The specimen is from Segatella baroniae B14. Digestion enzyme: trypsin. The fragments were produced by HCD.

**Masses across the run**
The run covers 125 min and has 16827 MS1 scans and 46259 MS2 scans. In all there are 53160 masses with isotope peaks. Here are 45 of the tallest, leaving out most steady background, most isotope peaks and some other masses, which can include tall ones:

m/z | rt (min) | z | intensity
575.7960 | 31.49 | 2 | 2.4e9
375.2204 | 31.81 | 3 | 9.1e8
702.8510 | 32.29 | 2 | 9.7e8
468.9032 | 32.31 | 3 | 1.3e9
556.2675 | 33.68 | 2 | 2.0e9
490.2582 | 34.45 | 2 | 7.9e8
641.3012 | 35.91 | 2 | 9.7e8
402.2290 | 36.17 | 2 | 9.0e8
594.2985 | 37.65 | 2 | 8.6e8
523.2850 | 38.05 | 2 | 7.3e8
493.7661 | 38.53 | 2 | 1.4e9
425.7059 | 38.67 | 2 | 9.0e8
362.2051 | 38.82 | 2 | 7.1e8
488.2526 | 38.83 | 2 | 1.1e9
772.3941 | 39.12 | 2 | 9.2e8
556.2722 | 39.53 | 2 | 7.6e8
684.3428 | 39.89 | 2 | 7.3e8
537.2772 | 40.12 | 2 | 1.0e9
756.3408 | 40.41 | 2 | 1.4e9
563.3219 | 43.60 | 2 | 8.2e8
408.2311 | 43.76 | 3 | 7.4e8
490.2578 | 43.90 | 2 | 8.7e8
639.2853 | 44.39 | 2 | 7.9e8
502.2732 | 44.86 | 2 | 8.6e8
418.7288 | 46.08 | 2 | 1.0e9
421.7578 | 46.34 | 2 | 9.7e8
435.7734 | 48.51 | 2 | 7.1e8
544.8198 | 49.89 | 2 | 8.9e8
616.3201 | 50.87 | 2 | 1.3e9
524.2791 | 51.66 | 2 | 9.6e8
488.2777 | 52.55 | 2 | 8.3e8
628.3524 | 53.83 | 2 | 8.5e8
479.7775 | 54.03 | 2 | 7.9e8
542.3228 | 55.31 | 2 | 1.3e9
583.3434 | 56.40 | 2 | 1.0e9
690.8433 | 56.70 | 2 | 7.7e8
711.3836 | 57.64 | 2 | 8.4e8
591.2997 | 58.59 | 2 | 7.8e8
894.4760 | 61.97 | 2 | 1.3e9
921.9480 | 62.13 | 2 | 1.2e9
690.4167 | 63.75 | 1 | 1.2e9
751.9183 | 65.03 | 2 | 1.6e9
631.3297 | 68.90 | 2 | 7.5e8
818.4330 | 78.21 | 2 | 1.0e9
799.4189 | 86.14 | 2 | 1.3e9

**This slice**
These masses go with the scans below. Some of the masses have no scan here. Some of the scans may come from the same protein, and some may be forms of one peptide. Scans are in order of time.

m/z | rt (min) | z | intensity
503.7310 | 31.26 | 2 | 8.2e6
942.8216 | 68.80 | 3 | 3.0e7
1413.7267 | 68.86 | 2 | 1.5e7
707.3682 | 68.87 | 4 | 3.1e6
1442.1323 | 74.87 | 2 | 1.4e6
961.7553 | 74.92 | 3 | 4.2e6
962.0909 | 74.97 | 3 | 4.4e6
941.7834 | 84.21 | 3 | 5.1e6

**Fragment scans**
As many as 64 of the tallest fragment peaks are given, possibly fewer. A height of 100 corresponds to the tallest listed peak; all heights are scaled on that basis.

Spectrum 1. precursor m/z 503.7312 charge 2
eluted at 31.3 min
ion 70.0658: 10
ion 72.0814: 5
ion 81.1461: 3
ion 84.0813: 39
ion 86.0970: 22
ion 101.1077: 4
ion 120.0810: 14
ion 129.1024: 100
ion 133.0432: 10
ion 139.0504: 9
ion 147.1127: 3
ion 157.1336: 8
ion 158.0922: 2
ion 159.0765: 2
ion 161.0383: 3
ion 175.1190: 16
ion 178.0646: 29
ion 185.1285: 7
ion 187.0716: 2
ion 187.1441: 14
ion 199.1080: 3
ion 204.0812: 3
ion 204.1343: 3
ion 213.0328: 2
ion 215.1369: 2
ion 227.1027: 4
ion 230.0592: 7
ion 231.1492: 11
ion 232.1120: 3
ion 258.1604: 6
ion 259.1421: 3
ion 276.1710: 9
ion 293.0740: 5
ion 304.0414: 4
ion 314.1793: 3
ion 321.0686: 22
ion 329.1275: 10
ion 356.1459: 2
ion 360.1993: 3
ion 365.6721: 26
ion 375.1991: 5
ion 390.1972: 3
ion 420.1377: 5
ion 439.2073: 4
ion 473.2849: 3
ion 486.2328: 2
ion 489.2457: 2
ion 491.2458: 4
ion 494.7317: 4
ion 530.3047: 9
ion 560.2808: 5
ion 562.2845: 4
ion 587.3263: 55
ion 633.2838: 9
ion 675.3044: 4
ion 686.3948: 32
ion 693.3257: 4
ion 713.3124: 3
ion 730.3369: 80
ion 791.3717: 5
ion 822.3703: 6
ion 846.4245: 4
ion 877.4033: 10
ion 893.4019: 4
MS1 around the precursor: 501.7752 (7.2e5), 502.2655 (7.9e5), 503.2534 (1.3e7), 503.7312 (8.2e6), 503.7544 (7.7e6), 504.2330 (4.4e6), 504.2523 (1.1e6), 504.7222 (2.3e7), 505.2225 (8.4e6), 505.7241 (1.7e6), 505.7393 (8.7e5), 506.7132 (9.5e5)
Best match: C(cam)C(cam)VGGGGIAR
Estimated confidence: 99%
From: Putative lipoprotein (PBR_1238, D8DYY9, Segatella baroniae)
Peak labels: 587.3263 [y7+], 686.3948 [y8+], 86.0970 [Imm-L/I], 321.0686 [b2+], 175.1190 [y1+], 133.0432 [a1+], 530.3047 [y6+], 293.0740 [a2+], 72.0814 [Imm-V], 420.1377 [b3+], 494.7317 [p-H2O++], 846.4245 [y9+], 473.2849 [y5+], 158.0922 [y1-NH3+]
Probably co-isolated: ADFDAEGQR [z=2] - 187.0716 [b2+], 360.1993 [y3+], 489.2457 [y4+], 560.2808 [y5+], 675.3044 [y6+], 822.3703 [y7+]

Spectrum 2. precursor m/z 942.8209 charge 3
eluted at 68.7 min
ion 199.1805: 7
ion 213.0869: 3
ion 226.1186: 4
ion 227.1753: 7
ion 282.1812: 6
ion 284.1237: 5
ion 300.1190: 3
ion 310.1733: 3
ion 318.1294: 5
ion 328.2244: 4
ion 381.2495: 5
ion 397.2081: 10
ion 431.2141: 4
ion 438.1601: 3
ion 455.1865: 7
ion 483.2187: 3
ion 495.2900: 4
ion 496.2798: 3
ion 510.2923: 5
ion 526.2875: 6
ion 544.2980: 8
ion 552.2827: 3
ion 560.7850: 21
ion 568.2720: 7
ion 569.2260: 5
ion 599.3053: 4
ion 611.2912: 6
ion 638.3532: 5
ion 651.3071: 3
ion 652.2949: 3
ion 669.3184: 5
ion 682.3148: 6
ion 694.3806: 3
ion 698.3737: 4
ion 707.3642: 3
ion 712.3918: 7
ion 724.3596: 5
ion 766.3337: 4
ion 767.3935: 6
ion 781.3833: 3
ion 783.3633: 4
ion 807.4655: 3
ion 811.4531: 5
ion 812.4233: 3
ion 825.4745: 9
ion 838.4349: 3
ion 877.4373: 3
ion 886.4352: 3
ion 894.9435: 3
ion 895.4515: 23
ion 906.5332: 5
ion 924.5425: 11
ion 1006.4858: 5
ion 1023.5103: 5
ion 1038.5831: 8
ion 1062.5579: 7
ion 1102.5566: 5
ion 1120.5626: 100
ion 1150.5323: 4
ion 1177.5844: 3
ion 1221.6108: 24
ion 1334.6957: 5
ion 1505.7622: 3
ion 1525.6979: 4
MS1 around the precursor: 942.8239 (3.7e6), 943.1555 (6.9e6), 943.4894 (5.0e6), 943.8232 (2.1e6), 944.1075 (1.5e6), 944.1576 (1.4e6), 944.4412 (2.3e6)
Best match: ILTTDPALVNPDAGNLTPQGAEQLSYK
Estimated confidence: 99%
From: Putative lipoprotein (PBR_1238, D8DYY9, Segatella baroniae)
Peak labels: 1120.5626 [y10+], 1221.6108 [y11+], 895.4515 [y8+], 560.7850 [y10++], 924.5425 [b9+], 397.2081 [y3+], 825.4745 [b8+], 544.2980 [b5+], 1038.5831 [b10+], 199.1805 [a2+], 227.1753 [b2+], 455.1865 [int(PDAGN)], 568.2720 [int(PDAGNL)], 712.3918 [b7+], 282.1812 [int(PAL)], 767.3935 [y6+], 526.2875 [b5-H2O+], 1023.5103 [y9+], 638.3532 [y5+], 906.5332 [b9-H2O+], 1006.4858 [y9-NH3+], 284.1237 [int(DPA)], 318.1294 [int(TTD)], 1334.6957 [y12+], 510.2923 [y4+], 381.2495 [int(PALV)], 1102.5566 [y10-H2O+], 495.2900 [int(PALVN)], 226.1186 [int(PQ)], 328.2244 [b3+], 431.2141 [int(LTTD)], 300.1190 [int(TTD-H2O)], 694.3806 [b7-H2O+], 1505.7622 [y14+], 213.0869 [int(DP)], 310.1733 [y2+], 838.4349 [y7+], 807.4655 [b8-H2O+], 886.4352 [y17-NH3++], 483.2187 [int(PQGAE)], 894.9435 [y17++], 877.4373 [y8-H2O+]

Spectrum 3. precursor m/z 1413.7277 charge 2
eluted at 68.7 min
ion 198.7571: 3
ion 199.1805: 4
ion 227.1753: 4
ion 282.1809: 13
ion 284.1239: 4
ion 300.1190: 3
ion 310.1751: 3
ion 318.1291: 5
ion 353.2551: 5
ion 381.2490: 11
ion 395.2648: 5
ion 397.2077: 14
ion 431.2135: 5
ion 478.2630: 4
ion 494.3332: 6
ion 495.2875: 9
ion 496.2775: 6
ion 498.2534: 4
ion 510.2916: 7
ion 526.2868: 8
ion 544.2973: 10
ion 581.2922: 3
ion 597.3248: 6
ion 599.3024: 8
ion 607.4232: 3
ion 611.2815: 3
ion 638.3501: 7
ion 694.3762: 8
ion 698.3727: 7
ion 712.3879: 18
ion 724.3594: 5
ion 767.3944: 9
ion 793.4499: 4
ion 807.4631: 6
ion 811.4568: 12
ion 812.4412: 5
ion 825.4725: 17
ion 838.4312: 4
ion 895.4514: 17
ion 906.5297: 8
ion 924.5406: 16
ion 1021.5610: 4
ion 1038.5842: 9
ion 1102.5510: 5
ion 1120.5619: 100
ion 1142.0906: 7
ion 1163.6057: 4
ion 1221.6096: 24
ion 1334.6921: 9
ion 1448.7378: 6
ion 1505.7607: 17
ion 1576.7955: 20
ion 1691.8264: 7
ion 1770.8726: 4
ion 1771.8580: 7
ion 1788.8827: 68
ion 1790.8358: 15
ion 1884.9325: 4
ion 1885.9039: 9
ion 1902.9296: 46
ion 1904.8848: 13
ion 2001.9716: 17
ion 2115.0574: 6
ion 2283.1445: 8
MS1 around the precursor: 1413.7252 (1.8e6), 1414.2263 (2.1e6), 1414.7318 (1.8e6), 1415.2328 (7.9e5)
The same neutral mass as scan 2, in a different charge state and at about the same time. Shared peaks include that scan's y5+, y6+, y7+, y8+, y10+, y11+, y12+ and y14+.
Best match: ILTTDPALVNPDAGNLTPQGAEQLSYK
Estimated confidence: 99%
From: Putative lipoprotein (PBR_1238, D8DYY9, Segatella baroniae)
Peak labels: 1120.5619 [y10+], 1788.8827 [y17+], 1902.9296 [y18+], 1221.6096 [y11+], 1576.7955 [y15+], 712.3879 [b7+], 895.4514 [y8+], 1505.7607 [y14+], 2001.9716 [y19+], 825.4725 [b8+], 924.5406 [b9+], 397.2077 [y3+], 282.1809 [int(PAL)], 381.2490 [int(PALV)], 544.2973 [b5+], 1885.9039 [y18-NH3+], 1038.5842 [b10+], 767.3944 [y6+], 1334.6921 [y12+], 694.3762 [b7-H2O+], 906.5297 [b9-H2O+], 2283.1445 [y22+], 526.2868 [b5-H2O+], 1771.8580 [y17-NH3+], 1691.8264 [y16+], 510.2916 [y4+], 638.3501 [y5+], 1142.0906 [y22++], 807.4631 [b8-H2O+], 1448.7378 [y13+], 2115.0574 [y20+], 318.1291 [int(TTD)], 1102.5510 [y10-H2O+], 431.2135 [int(LTTD)], 1770.8726 [y17-H2O+], 227.1753 [b2+], 284.1239 [int(DPA)], 1021.5610 [b10-NH3+], 199.1805 [a2+], 838.4312 [y7+], 300.1190 [int(TTD-H2O)], 310.1751 [y2+], 611.2815 [int(PQGAEQ)]

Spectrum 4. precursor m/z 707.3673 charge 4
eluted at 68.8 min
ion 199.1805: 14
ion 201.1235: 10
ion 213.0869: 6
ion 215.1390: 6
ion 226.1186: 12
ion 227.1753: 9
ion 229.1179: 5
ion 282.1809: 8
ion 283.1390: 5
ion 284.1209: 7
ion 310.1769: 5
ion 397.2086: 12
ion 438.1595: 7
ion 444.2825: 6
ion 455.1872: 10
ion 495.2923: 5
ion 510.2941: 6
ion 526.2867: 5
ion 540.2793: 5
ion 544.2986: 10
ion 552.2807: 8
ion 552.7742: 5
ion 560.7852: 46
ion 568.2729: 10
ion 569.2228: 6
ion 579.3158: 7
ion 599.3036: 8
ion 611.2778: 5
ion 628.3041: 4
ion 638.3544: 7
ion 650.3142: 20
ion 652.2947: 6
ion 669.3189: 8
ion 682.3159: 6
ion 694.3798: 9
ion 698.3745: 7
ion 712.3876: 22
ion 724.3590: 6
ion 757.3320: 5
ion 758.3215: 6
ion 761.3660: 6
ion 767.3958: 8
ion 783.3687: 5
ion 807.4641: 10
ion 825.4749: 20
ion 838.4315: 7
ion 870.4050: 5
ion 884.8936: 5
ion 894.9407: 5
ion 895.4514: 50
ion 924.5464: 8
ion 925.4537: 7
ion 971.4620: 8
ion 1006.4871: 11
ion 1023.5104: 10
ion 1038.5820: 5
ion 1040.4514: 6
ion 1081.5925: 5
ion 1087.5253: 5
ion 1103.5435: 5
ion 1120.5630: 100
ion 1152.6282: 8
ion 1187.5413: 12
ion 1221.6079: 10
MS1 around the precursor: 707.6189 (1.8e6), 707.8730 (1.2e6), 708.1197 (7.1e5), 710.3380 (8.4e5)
Same neutral mass as scan 3, in a different charge state and at about the same time. The peaks in common include scan 3's y3+, y4+, y5+, y6+, y7+, y8+, y10+ and y11+.
Best match: ILTTDPALVNPDAGNLTPQGAEQLSYK
Estimated confidence: 99%
From: Putative lipoprotein (PBR_1238, D8DYY9, Segatella baroniae)
Peak labels: 1120.5630 [y10+], 895.4514 [y8+], 560.7852 [y10++], 712.3876 [b7+], 825.4749 [b8+], 199.1805 [a2+], 397.2086 [y3+], 226.1186 [int(PQ)], 1006.4871 [y9-NH3+], 1221.6079 [y11+], 1023.5104 [y9+], 455.1872 [int(PDAGN)], 568.2729 [int(PDAGNL)], 807.4641 [b8-H2O+], 544.2986 [b5+], 201.1235 [int(LS)], 227.1753 [b2+], 694.3798 [b7-H2O+], 282.1809 [int(PAL)], 767.3958 [y6+], 924.5464 [b9+], 838.4315 [y7+], 638.3544 [y5+], 510.2941 [y4+], 213.0869 [int(DP)], 215.1390 [int(LT)], 526.2867 [b5-H2O+], 495.2923 [int(PALVN)], 283.1390 [int(PQG)], 611.2778 [int(PQGAEQ)], 310.1769 [y2+], 1038.5820 [b10+], 894.9407 [y17++], 1103.5435 [y10-NH3+]

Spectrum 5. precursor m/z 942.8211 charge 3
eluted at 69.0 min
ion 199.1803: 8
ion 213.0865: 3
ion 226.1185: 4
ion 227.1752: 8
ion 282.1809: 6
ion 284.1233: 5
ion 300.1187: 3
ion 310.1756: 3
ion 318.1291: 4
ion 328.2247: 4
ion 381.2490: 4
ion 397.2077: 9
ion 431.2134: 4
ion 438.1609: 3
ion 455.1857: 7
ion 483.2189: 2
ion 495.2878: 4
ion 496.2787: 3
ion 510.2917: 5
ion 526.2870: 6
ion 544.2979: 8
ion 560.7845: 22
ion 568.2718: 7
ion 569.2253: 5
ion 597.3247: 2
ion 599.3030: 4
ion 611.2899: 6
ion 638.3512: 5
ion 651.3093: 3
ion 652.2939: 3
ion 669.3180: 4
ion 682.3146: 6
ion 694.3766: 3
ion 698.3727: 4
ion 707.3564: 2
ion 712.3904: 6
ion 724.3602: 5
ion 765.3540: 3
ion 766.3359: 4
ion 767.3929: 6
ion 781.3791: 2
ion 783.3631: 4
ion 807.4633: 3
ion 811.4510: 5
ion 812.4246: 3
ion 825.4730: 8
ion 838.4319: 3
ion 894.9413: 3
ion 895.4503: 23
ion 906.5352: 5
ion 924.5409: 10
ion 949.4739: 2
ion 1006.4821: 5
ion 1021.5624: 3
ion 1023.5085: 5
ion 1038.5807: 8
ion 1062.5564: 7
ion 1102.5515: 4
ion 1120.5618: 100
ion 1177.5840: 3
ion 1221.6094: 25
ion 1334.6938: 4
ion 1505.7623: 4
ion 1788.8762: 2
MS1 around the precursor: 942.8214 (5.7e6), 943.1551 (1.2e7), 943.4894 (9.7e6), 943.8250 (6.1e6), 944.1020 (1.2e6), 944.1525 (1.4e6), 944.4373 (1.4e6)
The same precursor as scan 2 and at about the same time. Shared peaks include that scan's y8+, y9+, y10+, y10++, y11+, y12+, y14+ and y17++.
Best match: ILTTDPALVNPDAGNLTPQGAEQLSYK
Estimated confidence: 99%
From: Putative lipoprotein (PBR_1238, D8DYY9, Segatella baroniae)
Peak labels: 1120.5618 [y10+], 1221.6094 [y11+], 895.4503 [y8+], 560.7845 [y10++], 924.5409 [b9+], 397.2077 [y3+], 825.4730 [b8+], 1038.5807 [b10+], 544.2979 [b5+], 199.1803 [a2+], 227.1752 [b2+], 568.2718 [int(PDAGNL)], 455.1857 [int(PDAGN)], 712.3904 [b7+], 282.1809 [int(PAL)], 526.2870 [b5-H2O+], 767.3929 [y6+], 1023.5085 [y9+], 638.3512 [y5+], 906.5352 [b9-H2O+], 1006.4821 [y9-NH3+], 284.1233 [int(DPA)], 510.2917 [y4+], 381.2490 [int(PALV)], 1334.6938 [y12+], 318.1291 [int(TTD)], 1102.5515 [y10-H2O+], 431.2134 [int(LTTD)], 226.1185 [int(PQ)], 328.2247 [b3+], 1505.7623 [y14+], 213.0865 [int(DP)], 838.4319 [y7+], 807.4633 [b8-H2O+], 300.1187 [int(TTD-H2O)], 694.3766 [b7-H2O+], 310.1756 [y2+], 1021.5624 [b10-NH3+], 894.9413 [y17++], 483.2189 [int(PQGAE)], 1788.8762 [y17+]

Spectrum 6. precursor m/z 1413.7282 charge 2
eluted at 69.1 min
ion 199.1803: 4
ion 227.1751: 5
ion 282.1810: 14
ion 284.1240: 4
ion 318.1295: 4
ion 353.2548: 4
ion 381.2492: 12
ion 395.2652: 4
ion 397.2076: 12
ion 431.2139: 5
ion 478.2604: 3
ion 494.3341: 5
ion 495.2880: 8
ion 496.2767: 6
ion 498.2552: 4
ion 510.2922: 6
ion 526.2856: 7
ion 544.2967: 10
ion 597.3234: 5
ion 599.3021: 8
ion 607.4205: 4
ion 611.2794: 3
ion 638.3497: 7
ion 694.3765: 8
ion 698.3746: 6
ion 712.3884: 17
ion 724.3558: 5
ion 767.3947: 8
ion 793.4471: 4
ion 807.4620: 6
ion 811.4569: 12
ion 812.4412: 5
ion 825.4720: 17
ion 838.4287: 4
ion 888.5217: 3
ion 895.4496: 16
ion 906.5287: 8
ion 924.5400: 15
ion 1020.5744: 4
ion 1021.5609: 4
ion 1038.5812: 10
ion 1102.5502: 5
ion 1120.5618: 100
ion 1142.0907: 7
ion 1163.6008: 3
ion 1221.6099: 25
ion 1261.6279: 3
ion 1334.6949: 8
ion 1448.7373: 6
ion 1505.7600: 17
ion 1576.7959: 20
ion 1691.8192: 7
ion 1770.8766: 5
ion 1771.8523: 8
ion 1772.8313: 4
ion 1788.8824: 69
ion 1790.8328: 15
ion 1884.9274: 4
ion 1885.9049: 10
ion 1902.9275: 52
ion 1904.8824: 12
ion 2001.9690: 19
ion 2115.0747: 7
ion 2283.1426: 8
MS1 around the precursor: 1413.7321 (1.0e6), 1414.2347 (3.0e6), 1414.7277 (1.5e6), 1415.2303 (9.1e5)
Same neutral mass as scan 5, in a different charge state and at about the same time. Recurring here: that scan's y6+, y7+, y8+, y10+, y11+, y12+, y14+ and y17+.
Best match: ILTTDPALVNPDAGNLTPQGAEQLSYK
Estimated confidence: 99%
From: Putative lipoprotein (PBR_1238, D8DYY9, Segatella baroniae)
Peak labels: 1120.5618 [y10+], 1788.8824 [y17+], 1902.9275 [y18+], 1221.6099 [y11+], 1576.7959 [y15+], 712.3884 [b7+], 1505.7600 [y14+], 825.4720 [b8+], 895.4496 [y8+], 924.5400 [b9+], 282.1810 [int(PAL)], 397.2076 [y3+], 381.2492 [int(PALV)], 1885.9049 [y18-NH3+], 544.2967 [b5+], 1038.5812 [b10+], 694.3765 [b7-H2O+], 906.5287 [b9-H2O+], 1771.8523 [y17-NH3+], 767.3947 [y6+], 1334.6949 [y12+], 2283.1426 [y22+], 1691.8192 [y16+], 1142.0907 [y22++], 526.2856 [b5-H2O+], 638.3497 [y5+], 2115.0747 [y20+], 807.4620 [b8-H2O+], 510.2922 [y4+], 1448.7373 [y13+], 1102.5502 [y10-H2O+], 227.1751 [b2+], 1770.8766 [y17-H2O+], 431.2139 [int(LTTD)], 838.4287 [y7+], 318.1295 [int(TTD)], 199.1803 [a2+], 1021.5609 [b10-NH3+], 284.1240 [int(DPA)], 1020.5744 [b10-H2O+], 611.2794 [int(PQGAEQ)]

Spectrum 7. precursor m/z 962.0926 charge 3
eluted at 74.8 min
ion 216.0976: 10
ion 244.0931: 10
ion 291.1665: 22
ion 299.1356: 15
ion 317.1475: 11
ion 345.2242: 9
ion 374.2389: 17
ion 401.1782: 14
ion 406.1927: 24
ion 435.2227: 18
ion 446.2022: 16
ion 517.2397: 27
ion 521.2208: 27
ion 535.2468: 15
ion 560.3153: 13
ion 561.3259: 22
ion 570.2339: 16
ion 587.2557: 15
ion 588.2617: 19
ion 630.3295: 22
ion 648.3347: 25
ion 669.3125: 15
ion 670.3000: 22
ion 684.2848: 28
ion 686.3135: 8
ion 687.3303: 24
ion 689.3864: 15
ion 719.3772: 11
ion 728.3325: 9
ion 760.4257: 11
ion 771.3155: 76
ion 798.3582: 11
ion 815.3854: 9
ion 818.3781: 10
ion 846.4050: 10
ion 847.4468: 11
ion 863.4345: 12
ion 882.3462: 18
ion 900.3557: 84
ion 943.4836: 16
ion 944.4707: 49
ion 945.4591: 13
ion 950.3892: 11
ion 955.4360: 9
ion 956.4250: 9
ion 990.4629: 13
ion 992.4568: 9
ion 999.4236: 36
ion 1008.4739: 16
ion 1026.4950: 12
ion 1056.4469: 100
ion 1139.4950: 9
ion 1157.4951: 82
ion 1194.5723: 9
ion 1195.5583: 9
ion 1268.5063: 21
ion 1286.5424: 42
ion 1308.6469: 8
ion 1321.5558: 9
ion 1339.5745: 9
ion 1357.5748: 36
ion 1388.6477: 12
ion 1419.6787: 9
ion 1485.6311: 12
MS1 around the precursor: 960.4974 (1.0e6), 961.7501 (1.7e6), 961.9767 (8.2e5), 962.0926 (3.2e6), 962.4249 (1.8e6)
Best match: SGATFALNTYWADGAAETGVESYDDSGK via the M+1 peak
Estimated confidence: 99%
From: Putative lipoprotein (PBR_1238, D8DYY9, Segatella baroniae)
Peak labels: 1056.4469 [y10+], 900.3557 [y8+], 1157.4951 [y11+], 771.3155 [y7+], 1286.5424 [y12+], 1357.5748 [y13+], 999.4236 [y9+], 684.2848 [y6+], 521.2208 [y5+], 517.2397 [b6-H2O+], 648.3347 [b7+], 406.1927 [y4+], 291.1665 [y3+], 630.3295 [b7-H2O+], 882.3462 [y8-H2O+], 1008.4739 [b10-H2O+], 446.2022 [b5-H2O+], 299.1356 [b4-H2O+], 535.2468 [b6+], 1485.6311 [y15+], 1026.4950 [b10+], 863.4345 [b9+], 317.1475 [b4+], 244.0931 [int(ADG)], 846.4050 [b9-NH3+], 216.0976 [b3+], 1139.4950 [y11-H2O+], 1339.5745 [y13-H2O+]

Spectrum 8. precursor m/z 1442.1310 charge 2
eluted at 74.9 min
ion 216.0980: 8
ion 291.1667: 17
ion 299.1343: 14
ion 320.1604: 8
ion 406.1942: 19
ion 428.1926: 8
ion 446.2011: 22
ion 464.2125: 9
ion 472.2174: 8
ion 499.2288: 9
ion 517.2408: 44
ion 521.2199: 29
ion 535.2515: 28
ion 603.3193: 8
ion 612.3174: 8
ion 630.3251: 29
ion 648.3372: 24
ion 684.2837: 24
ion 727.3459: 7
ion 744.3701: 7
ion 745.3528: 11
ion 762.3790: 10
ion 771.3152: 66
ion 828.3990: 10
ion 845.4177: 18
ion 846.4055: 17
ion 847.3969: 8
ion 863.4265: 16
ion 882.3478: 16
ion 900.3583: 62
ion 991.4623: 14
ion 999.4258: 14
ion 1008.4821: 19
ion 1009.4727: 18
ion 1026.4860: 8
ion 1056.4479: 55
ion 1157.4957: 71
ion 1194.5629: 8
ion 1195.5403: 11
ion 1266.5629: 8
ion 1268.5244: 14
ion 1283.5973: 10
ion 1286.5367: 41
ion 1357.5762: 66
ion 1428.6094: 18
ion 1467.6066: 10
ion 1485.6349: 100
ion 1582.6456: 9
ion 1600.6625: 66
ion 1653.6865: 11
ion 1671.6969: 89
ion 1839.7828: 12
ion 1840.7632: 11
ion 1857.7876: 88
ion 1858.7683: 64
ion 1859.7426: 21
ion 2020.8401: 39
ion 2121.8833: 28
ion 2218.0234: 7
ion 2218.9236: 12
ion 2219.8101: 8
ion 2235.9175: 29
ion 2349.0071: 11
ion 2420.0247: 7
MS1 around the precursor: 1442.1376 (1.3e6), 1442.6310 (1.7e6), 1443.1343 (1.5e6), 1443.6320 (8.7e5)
Best match: SGATFALNTYWADGAAETGVESYDDSGK
Estimated confidence: 99%
From: Putative lipoprotein (PBR_1238, D8DYY9, Segatella baroniae)
Peak labels: 1485.6349 [y15+], 1671.6969 [y17+], 1857.7876 [y18+], 1157.4957 [y11+], 1357.5762 [y13+], 1600.6625 [y16+], 771.3152 [y7+], 900.3583 [y8+], 1056.4479 [y10+], 517.2408 [b6-H2O+], 1286.5367 [y12+], 2020.8401 [y19+], 630.3251 [b7-H2O+], 2235.9175 [y21+], 521.2199 [y5+], 535.2515 [b6+], 2121.8833 [y20+], 648.3372 [b7+], 684.2837 [y6+], 446.2011 [b5-H2O+], 1008.4821 [b10-H2O+], 406.1942 [y4+], 1428.6094 [y14+], 845.4177 [b9-H2O+], 846.4055 [b9-NH3+], 291.1667 [y3+], 863.4265 [b9+], 882.3478 [y8-H2O+], 999.4258 [y9+], 299.1343 [b4-H2O+], 1268.5244 [y12-H2O+], 2218.9236 [y21-NH3+], 1195.5403 [b11-NH3+], 745.3528 [b8-NH3+], 2349.0071 [y22+], 1840.7632 [y18-NH3+], 1653.6865 [y17-H2O+], 1283.5973 [b12+], 762.3790 [b8+], 464.2125 [b5+], 1582.6456 [y16-H2O+], 320.1604 [int(ATF)], 216.0980 [b3+], 1026.4860 [b10+], 1194.5629 [b11-H2O+], 744.3701 [b8-H2O+]

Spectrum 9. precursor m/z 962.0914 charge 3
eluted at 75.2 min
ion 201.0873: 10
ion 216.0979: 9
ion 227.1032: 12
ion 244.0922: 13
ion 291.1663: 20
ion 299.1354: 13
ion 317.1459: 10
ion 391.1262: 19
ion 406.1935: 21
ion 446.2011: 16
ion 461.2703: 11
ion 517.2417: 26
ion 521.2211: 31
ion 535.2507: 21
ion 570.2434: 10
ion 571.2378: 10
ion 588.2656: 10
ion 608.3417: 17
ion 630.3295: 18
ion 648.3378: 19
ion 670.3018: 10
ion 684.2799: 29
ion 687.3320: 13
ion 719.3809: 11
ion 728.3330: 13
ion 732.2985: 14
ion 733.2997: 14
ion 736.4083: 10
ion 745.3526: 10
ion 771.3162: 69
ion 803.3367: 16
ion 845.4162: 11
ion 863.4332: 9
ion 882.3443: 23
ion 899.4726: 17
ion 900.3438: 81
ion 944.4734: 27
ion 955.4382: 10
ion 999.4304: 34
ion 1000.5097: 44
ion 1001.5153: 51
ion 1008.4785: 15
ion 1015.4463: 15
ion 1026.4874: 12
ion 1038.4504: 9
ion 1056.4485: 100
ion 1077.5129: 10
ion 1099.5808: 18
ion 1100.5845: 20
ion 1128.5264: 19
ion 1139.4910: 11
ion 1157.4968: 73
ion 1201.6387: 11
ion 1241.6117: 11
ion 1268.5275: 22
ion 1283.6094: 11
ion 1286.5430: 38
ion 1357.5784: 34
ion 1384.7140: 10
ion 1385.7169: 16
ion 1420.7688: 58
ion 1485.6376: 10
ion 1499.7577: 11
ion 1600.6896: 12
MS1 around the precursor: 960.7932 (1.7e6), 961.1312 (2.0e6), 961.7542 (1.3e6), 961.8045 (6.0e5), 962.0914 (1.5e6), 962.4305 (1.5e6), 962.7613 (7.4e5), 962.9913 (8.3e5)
Best match: SGATFALNTYWADGAAETGVESYDDSGK via the M+1 peak
Estimated confidence: 99%
From: Putative lipoprotein (PBR_1238, D8DYY9, Segatella baroniae)
Peak labels: 1056.4485 [y10+], 1157.4968 [y11+], 771.3162 [y7+], 1286.5430 [y12+], 999.4304 [y9+], 1357.5784 [y13+], 521.2211 [y5+], 684.2799 [y6+], 517.2417 [b6-H2O+], 882.3443 [y8-H2O+], 1268.5275 [y12-H2O+], 406.1935 [y4+], 535.2507 [b6+], 291.1663 [y3+], 648.3378 [b7+], 630.3295 [b7-H2O+], 446.2011 [b5-H2O+], 1008.4785 [b10-H2O+], 299.1354 [b4-H2O+], 244.0922 [int(ADG)], 1026.4874 [b10+], 845.4162 [b9-H2O+], 1283.6094 [b12+], 1139.4910 [y11-H2O+], 201.0873 [int(AE)], 745.3526 [b8-NH3+], 317.1459 [b4+], 1485.6376 [y15+], 570.2434 [y11-H2O++], 863.4332 [b9+], 216.0979 [b3+]

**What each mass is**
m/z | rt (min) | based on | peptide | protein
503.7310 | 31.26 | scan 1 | C(cam)C(cam)VGGGGIAR | Putative lipoprotein (D8DYY9)
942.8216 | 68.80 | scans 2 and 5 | ILTTDPALVNPDAGNLTPQGAEQLSYK | Putative lipoprotein (D8DYY9)
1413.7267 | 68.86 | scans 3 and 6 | ILTTDPALVNPDAGNLTPQGAEQLSYK | Putative lipoprotein (D8DYY9)
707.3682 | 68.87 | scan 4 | ILTTDPALVNPDAGNLTPQGAEQLSYK | Putative lipoprotein (D8DYY9)
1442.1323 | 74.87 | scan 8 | SGATFALNTYWADGAAETGVESYDDSGK | Putative lipoprotein (D8DYY9)
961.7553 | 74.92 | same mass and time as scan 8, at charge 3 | SGATFALNTYWADGAAETGVESYDDSGK | Putative lipoprotein (D8DYY9)
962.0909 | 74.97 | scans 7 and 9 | SGATFALNTYWADGAAETGVESYDDSGK via the M+1 peak | Putative lipoprotein (D8DYY9)
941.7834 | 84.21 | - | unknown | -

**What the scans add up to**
- Scans 1, 2, 3, 4, 5, 6, 7, 8 and 9: 3 peptides of Putative lipoprotein (PBR_1238, D8DYY9, Segatella baroniae). These scans cover residues 409-418 and 431-485 of its 495 residues.